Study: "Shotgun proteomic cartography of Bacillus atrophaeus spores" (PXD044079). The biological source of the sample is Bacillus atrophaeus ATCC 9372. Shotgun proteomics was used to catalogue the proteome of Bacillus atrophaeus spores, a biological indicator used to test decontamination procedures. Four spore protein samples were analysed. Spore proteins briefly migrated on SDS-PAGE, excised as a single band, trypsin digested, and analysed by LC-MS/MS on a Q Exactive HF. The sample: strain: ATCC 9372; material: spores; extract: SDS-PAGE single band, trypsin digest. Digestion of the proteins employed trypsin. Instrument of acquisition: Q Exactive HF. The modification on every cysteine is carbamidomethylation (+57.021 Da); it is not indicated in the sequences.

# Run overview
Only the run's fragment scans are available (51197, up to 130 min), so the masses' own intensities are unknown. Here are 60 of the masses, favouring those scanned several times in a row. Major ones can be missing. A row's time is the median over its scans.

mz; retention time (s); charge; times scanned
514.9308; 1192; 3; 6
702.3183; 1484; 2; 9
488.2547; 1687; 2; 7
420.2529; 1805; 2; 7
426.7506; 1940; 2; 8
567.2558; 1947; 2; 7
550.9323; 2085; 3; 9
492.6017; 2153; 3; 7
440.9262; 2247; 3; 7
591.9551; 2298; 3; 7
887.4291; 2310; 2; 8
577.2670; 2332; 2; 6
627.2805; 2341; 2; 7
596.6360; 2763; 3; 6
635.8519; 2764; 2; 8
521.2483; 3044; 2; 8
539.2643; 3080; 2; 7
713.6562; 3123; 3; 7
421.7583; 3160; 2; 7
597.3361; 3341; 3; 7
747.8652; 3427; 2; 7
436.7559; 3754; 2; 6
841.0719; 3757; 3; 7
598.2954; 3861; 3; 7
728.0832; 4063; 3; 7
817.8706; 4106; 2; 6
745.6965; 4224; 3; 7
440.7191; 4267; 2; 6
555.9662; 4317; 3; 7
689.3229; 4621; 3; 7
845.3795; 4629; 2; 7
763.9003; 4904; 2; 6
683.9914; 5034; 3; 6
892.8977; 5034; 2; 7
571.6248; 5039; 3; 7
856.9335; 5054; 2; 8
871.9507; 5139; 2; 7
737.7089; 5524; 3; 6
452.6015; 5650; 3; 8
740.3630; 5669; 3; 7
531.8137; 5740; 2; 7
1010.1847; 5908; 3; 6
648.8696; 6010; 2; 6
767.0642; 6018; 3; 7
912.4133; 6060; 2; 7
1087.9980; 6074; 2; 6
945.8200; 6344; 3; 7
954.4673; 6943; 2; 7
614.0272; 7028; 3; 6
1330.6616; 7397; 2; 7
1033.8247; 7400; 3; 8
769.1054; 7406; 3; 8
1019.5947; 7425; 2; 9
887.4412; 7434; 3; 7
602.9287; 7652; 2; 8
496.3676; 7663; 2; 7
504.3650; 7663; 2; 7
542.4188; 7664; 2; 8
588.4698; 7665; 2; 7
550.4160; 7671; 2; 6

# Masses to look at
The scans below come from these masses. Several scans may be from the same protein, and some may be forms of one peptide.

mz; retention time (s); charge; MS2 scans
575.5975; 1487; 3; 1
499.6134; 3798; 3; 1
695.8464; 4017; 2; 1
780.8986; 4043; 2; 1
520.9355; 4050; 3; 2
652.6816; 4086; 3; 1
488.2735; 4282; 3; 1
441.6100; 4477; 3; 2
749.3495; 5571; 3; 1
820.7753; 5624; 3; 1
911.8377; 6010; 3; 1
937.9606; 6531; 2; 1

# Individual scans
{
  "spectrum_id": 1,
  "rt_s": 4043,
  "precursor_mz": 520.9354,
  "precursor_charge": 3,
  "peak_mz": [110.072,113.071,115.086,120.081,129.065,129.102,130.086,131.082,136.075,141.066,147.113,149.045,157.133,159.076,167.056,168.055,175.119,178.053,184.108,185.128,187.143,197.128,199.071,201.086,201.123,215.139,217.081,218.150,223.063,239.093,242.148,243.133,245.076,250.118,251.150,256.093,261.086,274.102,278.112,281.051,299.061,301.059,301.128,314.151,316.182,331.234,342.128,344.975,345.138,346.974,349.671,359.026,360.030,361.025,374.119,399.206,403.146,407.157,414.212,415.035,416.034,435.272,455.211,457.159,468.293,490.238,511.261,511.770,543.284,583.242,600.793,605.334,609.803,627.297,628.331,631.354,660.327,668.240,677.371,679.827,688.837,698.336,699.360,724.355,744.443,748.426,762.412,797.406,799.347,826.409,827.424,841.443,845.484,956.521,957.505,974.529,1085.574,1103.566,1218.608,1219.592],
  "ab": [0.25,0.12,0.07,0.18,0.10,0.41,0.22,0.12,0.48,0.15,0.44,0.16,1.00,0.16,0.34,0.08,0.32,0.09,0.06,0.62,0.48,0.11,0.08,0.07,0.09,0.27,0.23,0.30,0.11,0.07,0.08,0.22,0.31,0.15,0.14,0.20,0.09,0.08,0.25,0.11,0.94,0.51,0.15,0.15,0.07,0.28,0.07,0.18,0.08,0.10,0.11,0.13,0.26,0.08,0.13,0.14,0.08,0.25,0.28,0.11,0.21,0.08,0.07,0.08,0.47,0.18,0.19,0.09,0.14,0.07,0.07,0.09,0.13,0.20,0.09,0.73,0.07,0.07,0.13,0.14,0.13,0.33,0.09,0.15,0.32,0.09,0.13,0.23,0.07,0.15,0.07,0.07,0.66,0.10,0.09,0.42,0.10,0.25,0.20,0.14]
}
Fragment annotation: 110.072 immonium H, 129.065 int. AG, 129.102 y1-H2O, 130.086 y1-NH3, 131.082 int. GT-CO, 136.075 immonium Y, 141.066 int. GT-H2O, 147.113 y1, 157.133 a2, 159.076 int. GT, 185.128 b2, 187.143 int. TI-CO, 197.128 int. TI-H2O, 199.071 int. TD-H2O, 201.123 y2-NH3, 215.139 int. TI, 217.081 int. TD, 218.150 y2, 242.148 b3, 245.076 int. DE, 251.150 int. HL, 256.093 int. GTD-H2O, 274.102 int. GTD, 301.128 int. YH, 316.182 y5^2, 331.234 y3, 345.138 int. AGTD, 374.119 int. DEE, 403.146 int. GTDE, 414.212 int. IYH, 468.293 y4, 543.284 y9-H2O^2, 600.793 y10-H2O^2, 609.803 y10^2, 631.354 y5, 660.327 y11^2, 679.827 y12-H2O^2, 688.837 y12^2, 724.355 y13^2, 744.443 y6, 799.347 b8-H2O, 845.484 y7, 956.521 y8-H2O, 957.505 y8-NH3, 974.529 y8, 1103.566 y9, 1218.608 y10
Rank 1: LAGTDEETIYHLAK 0.99
From: UDP-N-acetylglucosamine 2-epimerase (non-hydrolyzing) (BATR1942_15730, A0ABM5M1R5)

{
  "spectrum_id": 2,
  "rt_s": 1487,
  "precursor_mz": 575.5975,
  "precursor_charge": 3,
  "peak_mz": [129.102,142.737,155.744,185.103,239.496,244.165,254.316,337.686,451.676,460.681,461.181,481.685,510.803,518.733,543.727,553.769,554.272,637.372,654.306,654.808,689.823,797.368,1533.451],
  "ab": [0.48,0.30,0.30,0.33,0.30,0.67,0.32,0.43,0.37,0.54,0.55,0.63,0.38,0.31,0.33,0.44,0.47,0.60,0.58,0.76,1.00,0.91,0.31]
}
Fragment annotation: 337.686 y6^2, 553.769 y10^2, 554.272 y10^2 isotope, 654.306 y12^2, 654.808 y12^2 isotope, 689.823 y13^2, 797.368 y15^2
Rank 1: MSQASNPYGDGQASRR 0.90
From: UDP-N-acetylglucosamine 2-epimerase (non-hydrolyzing) (BATR1942_15730, A0ABM5M1R5)

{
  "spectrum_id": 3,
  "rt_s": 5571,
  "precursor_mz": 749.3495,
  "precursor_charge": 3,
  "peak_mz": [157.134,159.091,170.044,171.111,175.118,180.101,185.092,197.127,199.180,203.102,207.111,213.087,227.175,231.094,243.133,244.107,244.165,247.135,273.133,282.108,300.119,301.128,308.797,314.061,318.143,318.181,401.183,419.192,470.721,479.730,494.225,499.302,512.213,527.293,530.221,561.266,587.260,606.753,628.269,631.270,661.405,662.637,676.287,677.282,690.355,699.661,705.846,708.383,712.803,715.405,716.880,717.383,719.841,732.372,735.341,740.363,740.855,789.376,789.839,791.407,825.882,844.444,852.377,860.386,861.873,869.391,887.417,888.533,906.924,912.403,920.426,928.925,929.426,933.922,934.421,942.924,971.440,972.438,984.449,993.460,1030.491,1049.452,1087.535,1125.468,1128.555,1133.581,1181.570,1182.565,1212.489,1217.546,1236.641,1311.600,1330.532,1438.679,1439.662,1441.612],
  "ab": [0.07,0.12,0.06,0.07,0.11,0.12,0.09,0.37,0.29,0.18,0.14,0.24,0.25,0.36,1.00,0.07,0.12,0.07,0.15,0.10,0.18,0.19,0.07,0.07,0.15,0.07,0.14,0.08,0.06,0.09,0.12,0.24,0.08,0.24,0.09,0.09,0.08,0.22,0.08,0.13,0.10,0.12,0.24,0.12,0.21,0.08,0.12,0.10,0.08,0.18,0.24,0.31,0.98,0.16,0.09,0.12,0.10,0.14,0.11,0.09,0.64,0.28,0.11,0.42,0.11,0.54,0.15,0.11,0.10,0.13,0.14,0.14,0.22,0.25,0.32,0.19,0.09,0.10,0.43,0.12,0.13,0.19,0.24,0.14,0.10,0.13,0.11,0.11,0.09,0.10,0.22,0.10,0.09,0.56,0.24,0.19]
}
Fragment annotation: 199.180 a2, 227.175 b2, 243.133 y2-H2O, 282.108 int. PDS-H2O, 300.119 int. PDS, 499.302 a4, 527.293 b4, 690.355 b5, 719.841 b11^2, 825.882 b13^2, 860.386 y14^2, 869.391 b14^2, 928.925 y15^2, 929.426 y15^2 isotope, 933.922 b15-H2O^2, 934.421 b15-NH3^2, 942.924 b15^2, 984.449 b16-H2O^2, 993.460 b16^2, 1049.452 b17-NH3^2, 1181.570 b9, 1182.565 b9 isotope, 1438.679 b11
Rank 1: LLYHYGYRDEQPDSFTEL 0.99
From: UDP-N-acetylglucosamine 2-epimerase (non-hydrolyzing) (BATR1942_15730, A0ABM5M1R5)

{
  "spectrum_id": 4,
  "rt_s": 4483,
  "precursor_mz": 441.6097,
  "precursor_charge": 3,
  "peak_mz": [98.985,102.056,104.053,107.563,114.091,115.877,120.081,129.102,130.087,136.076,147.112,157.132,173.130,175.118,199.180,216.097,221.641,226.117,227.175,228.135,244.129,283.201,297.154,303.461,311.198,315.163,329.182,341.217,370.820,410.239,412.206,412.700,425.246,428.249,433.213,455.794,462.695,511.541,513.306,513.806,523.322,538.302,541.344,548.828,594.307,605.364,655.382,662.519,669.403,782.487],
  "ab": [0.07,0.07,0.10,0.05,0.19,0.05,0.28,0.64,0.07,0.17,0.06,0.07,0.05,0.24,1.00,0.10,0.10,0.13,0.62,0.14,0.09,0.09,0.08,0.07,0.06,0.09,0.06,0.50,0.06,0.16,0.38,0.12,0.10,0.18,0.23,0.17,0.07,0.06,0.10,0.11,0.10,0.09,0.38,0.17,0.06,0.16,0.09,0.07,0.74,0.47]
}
Fragment annotation: 175.118 y1, 199.180 a2, 221.641 y4^2, 227.175 b2, 228.135 int. QV, 244.129 int. DK, 315.163 int. ADK, 341.217 int. LQV, 425.246 y4-NH3, 428.249 int. LADK, 455.794 y8^2, 513.306 y9^2, 513.806 y9^2 isotope, 523.322 b5-H2O, 548.828 y10^2, 605.364 y11^2, 669.403 y6, 782.487 b7
Rank 1: LLADKLQVPAVR 0.99
From: Glycosyltransferase (BATR1942_03760, A0ABM5LVE2)

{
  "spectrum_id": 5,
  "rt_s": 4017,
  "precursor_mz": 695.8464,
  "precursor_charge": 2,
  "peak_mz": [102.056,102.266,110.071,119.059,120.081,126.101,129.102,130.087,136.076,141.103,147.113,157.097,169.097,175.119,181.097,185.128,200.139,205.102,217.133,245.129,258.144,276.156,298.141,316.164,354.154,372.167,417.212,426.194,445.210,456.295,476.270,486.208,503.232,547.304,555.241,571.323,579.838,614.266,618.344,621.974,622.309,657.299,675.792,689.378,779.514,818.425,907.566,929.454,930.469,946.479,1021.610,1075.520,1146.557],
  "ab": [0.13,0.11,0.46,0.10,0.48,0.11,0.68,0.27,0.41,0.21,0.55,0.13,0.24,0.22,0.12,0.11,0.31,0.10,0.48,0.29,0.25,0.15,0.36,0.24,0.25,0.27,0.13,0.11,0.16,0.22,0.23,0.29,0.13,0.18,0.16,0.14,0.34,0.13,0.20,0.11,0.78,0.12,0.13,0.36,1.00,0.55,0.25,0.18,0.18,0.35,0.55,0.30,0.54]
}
Fragment annotation: 102.056 immonium E, 120.081 immonium F, 129.102 y1-H2O, 130.087 y1-NH3, 141.103 int. PA-CO, 147.113 y1, 169.097 int. PA, 217.133 a2, 245.129 b2, 258.144 y2-H2O, 276.156 y2, 298.141 int. PAE, 316.164 b3, 417.212 a4, 426.194 int. PAEQ, 445.210 b4, 476.270 y4, 547.304 y5, 555.241 int. PAEQE, 618.344 y6, 622.309 y12^2, 689.378 y7, 818.425 y8, 929.454 y9-NH3, 946.479 y9, 1075.520 y10, 1146.557 y11
Rank 1: FPAEQEAAASLEK 0.99
From: L-lactate permease (BATR1942_15020, A0ABN3ZCU4)

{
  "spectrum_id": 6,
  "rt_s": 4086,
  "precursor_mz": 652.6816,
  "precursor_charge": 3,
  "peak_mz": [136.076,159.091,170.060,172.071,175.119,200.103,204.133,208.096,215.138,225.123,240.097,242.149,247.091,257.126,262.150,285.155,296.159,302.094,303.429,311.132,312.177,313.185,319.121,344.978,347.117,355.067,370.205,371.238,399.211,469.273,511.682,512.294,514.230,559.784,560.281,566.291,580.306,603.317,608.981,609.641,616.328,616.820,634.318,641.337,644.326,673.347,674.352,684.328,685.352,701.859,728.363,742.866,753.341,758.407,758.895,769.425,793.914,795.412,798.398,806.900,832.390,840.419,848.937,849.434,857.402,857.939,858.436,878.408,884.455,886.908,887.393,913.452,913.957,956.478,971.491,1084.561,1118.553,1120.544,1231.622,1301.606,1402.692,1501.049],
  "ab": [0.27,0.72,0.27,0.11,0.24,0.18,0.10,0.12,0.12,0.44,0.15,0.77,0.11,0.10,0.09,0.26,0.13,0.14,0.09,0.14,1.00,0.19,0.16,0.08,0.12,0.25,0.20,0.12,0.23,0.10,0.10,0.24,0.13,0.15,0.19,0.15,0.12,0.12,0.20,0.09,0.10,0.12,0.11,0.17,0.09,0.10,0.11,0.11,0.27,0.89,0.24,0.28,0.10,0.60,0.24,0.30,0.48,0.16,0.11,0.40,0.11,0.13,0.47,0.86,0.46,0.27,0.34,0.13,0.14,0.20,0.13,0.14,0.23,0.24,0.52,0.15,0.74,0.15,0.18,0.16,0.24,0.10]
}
Fragment annotation: 172.071 int. GN, 175.119 y1, 200.103 int. QA, 225.123 b2-NH3, 242.149 b2, 257.126 int. QQ, 262.150 y2, 285.155 int. IGN, 313.185 int. QAI, 370.205 b3, 399.211 y3, 512.294 y4, 559.784 y9^2, 560.281 y9^2 isotope, 616.328 y10^2, 641.337 y5, 673.347 y11^2, 701.859 y12^2, 758.407 y13^2, 769.425 y6, 793.914 y14^2, 848.937 y15-H2O^2, 849.434 y15-NH3^2, 857.939 y15^2, 858.436 y15^2 isotope, 884.455 y7, 913.452 y16-NH3^2, 913.957 y16-NH3^2 isotope, 971.491 y8, 1118.553 y9, 1231.622 y10, 1402.692 y12
Rank 1: LQQAIGNIFSDKEIHSR 0.99
From: Glycosyltransferase (BATR1942_03760, A0ABM5LVE2)

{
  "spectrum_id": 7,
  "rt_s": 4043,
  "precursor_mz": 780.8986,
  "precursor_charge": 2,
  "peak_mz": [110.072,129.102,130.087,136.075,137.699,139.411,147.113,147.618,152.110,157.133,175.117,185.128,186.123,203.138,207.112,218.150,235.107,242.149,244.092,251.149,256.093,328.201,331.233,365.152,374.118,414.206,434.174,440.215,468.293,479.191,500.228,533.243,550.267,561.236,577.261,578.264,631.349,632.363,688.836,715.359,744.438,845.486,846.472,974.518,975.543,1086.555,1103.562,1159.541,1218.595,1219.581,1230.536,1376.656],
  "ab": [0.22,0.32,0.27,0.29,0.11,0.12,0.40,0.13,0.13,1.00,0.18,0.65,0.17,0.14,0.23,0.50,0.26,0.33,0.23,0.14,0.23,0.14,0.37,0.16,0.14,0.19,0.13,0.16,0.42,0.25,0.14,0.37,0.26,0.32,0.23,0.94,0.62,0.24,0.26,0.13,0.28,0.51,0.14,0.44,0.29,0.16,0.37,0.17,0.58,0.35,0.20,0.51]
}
Same neutral mass as scan 1, at another charge and at about the same time. The peaks in common include scan 1's y3, y4, y5, y6, y7, y9, y10 and y12^2.
Fragment annotation: 110.072 immonium H, 129.102 y1-H2O, 130.087 y1-NH3, 136.075 immonium Y, 147.113 y1, 157.133 a2, 185.128 b2, 218.150 y2, 242.149 b3, 251.149 int. HL, 331.233 y3, 374.118 int. DEE, 440.215 b5-H2O, 468.293 y4, 631.349 y5, 688.836 y12^2, 744.438 y6, 845.486 y7, 1103.562 y9, 1218.595 y10, 1376.656 y12
Rank 1: LAGTDEETIYHLAK 0.99
From: UDP-N-acetylglucosamine 2-epimerase (non-hydrolyzing) (BATR1942_15730, A0ABM5M1R5)

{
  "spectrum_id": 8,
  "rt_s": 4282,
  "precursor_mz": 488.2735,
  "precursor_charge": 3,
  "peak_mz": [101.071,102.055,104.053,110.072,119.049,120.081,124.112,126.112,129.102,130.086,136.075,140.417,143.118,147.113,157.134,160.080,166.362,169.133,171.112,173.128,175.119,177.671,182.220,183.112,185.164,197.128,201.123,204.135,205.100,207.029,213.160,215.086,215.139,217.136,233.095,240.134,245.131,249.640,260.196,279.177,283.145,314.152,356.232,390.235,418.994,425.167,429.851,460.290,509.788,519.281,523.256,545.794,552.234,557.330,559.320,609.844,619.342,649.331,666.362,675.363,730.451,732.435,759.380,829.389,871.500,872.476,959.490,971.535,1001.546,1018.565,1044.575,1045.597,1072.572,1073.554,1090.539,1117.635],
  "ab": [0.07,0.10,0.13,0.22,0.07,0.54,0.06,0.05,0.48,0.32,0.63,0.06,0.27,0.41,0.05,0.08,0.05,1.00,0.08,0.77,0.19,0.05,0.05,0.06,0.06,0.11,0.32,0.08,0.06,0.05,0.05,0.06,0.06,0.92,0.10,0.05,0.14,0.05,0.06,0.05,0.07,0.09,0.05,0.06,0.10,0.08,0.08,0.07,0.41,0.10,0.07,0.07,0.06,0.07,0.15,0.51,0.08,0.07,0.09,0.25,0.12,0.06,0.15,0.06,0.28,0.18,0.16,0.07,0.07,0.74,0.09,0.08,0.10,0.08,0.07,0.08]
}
Fragment annotation: 102.055 immonium E, 104.053 immonium M, 120.081 immonium F, 129.102 y1-H2O, 130.086 y1-NH3, 147.113 y1, 173.128 int. TV-CO, 183.112 int. TV-H2O, 201.123 int. TV, 205.100 int. MT-CO, 215.086 int. MT-H2O, 217.136 a2, 233.095 int. MT, 245.131 b2, 260.196 y2, 509.788 y9^2, 557.330 y5, 559.320 y10^2, 609.844 y11^2, 649.331 b6, 666.362 y12-H2O^2, 675.363 y12^2, 871.500 y8, 1001.546 y9-NH3, 1018.565 y9, 1117.635 y10
Rank 1: IMTVFGTRPEAIK 0.99
From: UDP-N-acetylglucosamine 2-epimerase (non-hydrolyzing) (BATR1942_15730, A0ABM5M1R5)

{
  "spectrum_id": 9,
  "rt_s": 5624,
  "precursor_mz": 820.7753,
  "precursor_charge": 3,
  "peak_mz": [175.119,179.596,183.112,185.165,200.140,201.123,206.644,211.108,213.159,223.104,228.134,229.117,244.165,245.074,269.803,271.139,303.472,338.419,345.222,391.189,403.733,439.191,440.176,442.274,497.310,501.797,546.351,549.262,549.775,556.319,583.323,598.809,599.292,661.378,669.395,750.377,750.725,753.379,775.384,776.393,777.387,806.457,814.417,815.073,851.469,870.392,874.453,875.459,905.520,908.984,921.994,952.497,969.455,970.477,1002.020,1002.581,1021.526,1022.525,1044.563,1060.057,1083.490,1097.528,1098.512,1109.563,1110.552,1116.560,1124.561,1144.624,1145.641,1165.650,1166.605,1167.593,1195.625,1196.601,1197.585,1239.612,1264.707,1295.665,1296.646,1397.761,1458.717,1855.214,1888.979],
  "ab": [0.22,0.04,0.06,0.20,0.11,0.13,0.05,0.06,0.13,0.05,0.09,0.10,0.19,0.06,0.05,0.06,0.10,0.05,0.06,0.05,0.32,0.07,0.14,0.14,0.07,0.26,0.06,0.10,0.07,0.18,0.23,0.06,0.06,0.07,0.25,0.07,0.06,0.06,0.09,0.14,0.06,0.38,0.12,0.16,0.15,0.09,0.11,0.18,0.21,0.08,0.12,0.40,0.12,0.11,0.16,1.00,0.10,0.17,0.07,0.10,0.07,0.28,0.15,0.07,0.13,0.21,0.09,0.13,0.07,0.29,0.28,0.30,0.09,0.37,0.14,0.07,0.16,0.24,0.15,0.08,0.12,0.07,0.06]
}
Fragment annotation: 175.119 y1, 185.165 a2, 200.140 int. VQ-CO, 201.123 int. VE-CO, 211.108 int. VE-H2O, 213.159 b2, 228.134 int. VQ, 229.117 int. VE, 345.222 y3, 403.733 y7^2, 442.274 y4, 501.797 y9^2, 549.262 b9^2, 556.319 y5, 583.323 y10^2, 598.809 b10^2, 669.395 y6, 806.457 y7, 870.392 b7, 905.520 y8, 921.994 y16^2, 969.455 b8, 1002.581 y9, 1060.057 y18^2, 1097.528 b9, 1124.561 y19^2, 1165.650 y10, 1196.601 b10, 1264.707 y11, 1295.665 b11, 1458.717 b12
Rank 1: IVEEFHDVQVVYPVHLNPAVR 0.99
From: UDP-N-acetylglucosamine 2-epimerase (non-hydrolyzing) (BATR1942_15730, A0ABM5M1R5)

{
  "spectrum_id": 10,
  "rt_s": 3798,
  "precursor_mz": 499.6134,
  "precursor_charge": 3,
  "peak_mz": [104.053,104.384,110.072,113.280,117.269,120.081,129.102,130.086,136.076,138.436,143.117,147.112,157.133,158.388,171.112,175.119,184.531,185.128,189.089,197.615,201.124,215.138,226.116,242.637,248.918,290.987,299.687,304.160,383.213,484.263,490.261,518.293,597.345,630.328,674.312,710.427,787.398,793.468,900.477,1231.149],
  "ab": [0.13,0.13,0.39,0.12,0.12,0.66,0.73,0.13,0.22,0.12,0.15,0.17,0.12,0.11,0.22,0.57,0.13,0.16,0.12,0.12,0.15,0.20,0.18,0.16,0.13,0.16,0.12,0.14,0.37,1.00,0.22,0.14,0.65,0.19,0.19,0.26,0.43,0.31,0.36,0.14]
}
Fragment annotation: 104.053 immonium M, 110.072 immonium H, 143.117 a2, 171.112 b2, 175.119 y1, 215.138 int. LT, 242.637 y4^2, 383.213 y3, 484.263 y4, 597.345 y5, 674.312 b6, 710.427 y6, 787.398 b7, 900.477 b8
Rank 1: LGEDKMILLTAHR 0.99
From: UDP-N-acetylglucosamine 2-epimerase (non-hydrolyzing) (BATR1942_15730, A0ABM5M1R5)

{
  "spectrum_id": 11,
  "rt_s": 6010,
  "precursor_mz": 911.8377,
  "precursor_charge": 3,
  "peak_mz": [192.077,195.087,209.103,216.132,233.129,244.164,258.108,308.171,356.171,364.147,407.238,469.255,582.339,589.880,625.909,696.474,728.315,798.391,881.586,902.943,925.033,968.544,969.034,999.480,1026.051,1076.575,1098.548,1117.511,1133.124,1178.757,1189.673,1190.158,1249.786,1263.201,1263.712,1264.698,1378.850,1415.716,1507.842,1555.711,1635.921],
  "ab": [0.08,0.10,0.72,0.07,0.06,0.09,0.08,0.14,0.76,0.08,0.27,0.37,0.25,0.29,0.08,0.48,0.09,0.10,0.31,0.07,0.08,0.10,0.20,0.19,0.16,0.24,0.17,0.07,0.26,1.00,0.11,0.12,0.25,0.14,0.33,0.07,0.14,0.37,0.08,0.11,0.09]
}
Fragment annotation: 209.103 b2, 258.108 int. QE, 356.171 b3, 469.255 b4, 582.339 b5, 589.880 y11^2, 696.474 y6, 881.586 y8, 925.033 y18^2, 968.544 y19^2, 999.480 b10, 1026.051 y20^2, 1076.575 y21^2, 1098.548 b11, 1133.124 y22^2, 1178.757 y11, 1189.673 y23^2, 1249.786 y12, 1263.201 y24^2, 1263.712 y24^2 isotope, 1378.850 y13, 1555.711 b15, 1635.921 y15
Rank 1: AHFILTDSGGVQEEAPSLGKPVLVLR 0.99
From: UDP-N-acetylglucosamine 2-epimerase (non-hydrolyzing) (BATR1942_15730, A0ABM5M1R5)

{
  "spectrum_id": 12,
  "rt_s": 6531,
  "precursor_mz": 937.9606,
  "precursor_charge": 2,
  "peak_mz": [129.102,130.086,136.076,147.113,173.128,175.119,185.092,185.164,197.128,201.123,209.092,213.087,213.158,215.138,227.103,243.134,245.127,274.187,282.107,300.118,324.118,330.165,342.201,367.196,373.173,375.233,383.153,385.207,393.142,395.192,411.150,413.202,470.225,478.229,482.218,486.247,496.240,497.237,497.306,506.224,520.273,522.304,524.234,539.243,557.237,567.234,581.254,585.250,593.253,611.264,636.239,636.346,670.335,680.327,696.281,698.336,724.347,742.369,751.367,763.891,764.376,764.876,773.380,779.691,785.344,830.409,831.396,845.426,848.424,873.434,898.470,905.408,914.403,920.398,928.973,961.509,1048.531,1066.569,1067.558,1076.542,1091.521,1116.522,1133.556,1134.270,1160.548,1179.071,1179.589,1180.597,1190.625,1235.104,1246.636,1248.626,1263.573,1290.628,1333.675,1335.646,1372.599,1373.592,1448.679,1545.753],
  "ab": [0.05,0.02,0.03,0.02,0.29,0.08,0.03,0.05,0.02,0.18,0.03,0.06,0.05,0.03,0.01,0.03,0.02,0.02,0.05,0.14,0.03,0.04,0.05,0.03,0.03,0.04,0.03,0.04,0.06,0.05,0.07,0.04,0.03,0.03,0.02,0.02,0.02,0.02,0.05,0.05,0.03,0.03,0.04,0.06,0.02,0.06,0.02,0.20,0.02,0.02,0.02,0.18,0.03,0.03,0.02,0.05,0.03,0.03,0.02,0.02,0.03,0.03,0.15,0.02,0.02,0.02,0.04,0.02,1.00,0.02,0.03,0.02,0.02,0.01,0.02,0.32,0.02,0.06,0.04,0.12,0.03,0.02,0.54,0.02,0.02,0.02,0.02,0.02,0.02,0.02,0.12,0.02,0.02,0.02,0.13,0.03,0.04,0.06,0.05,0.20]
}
Fragment annotation: 173.128 a2, 175.119 y1, 185.092 int. PD-CO, 201.123 b2, 209.092 int. EP-H2O, 213.087 int. PD, 215.138 int. IE-CO, 227.103 int. EP, 243.134 int. IE, 274.187 y2, 282.107 int. PDS-H2O, 300.118 int. PDS, 330.165 b3, 373.173 int. DSLG, 375.233 y3, 413.202 int. PDSL, 470.225 int. PDSLG, 522.304 y4, 524.234 b5-H2O, 585.250 int. PDSLGD, 611.264 b6-H2O, 636.346 y5, 724.347 b7-H2O, 742.369 b7, 751.367 y6, 764.376 y14-H2O^2, 764.876 y14-H2O^2 isotope, 773.380 y14^2, 830.409 y7-H2O, 831.396 y7-NH3, 848.424 y7, 914.403 b9, 961.509 y8, 1076.542 y9, 1116.522 y10-NH3, 1133.556 y10, 1246.636 y11, 1333.675 y12, 1545.753 y14
Rank 1: SIEPDSLGDIPDNFTVR 0.99
From: Glycosyltransferase (BATR1942_03760, A0ABM5LVE2)

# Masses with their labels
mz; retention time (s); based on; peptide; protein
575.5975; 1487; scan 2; MSQASNPYGDGQASRR; UDP-N-acetylglucosamine 2-epimerase (non-hydrolyzing) (A0ABM5M1R5)
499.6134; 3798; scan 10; LGEDKMILLTAHR; UDP-N-acetylglucosamine 2-epimerase (non-hydrolyzing) (A0ABM5M1R5)
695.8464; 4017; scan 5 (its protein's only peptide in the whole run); FPAEQEAAASLEK; L-lactate permease (A0ABN3ZCU4) (rests on one peptide)
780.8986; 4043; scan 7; LAGTDEETIYHLAK; UDP-N-acetylglucosamine 2-epimerase (non-hydrolyzing) (A0ABM5M1R5)
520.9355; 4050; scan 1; LAGTDEETIYHLAK; UDP-N-acetylglucosamine 2-epimerase (non-hydrolyzing) (A0ABM5M1R5)
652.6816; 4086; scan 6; LQQAIGNIFSDKEIHSR; Glycosyltransferase (A0ABM5LVE2)
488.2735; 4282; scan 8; IMTVFGTRPEAIK; UDP-N-acetylglucosamine 2-epimerase (non-hydrolyzing) (A0ABM5M1R5)
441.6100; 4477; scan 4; LLADKLQVPAVR; Glycosyltransferase (A0ABM5LVE2)
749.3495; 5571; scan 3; LLYHYGYRDEQPDSFTEL; UDP-N-acetylglucosamine 2-epimerase (non-hydrolyzing) (A0ABM5M1R5)
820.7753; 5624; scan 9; IVEEFHDVQVVYPVHLNPAVR; UDP-N-acetylglucosamine 2-epimerase (non-hydrolyzing) (A0ABM5M1R5)
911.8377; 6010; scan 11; AHFILTDSGGVQEEAPSLGKPVLVLR; UDP-N-acetylglucosamine 2-epimerase (non-hydrolyzing) (A0ABM5M1R5)
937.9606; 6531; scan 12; SIEPDSLGDIPDNFTVR; Glycosyltransferase (A0ABM5LVE2)

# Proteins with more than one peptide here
- Scans 1, 2, 3, 7, 8, 9, 10 and 11: 7 peptides of UDP-N-acetylglucosamine 2-epimerase (non-hydrolyzing) (BATR1942_15730, A0ABM5M1R5). These scans cover residues 6-18, 196-208, 226-246, 277-302, 318-331, 343-358 and 363-380 of its 380 residues.
- Scans 4, 6 and 12: 3 peptides of Glycosyltransferase (BATR1942_03760, A0ABM5LVE2). These scans cover residues 114-125, 260-276 and 345-361 of its 393 residues.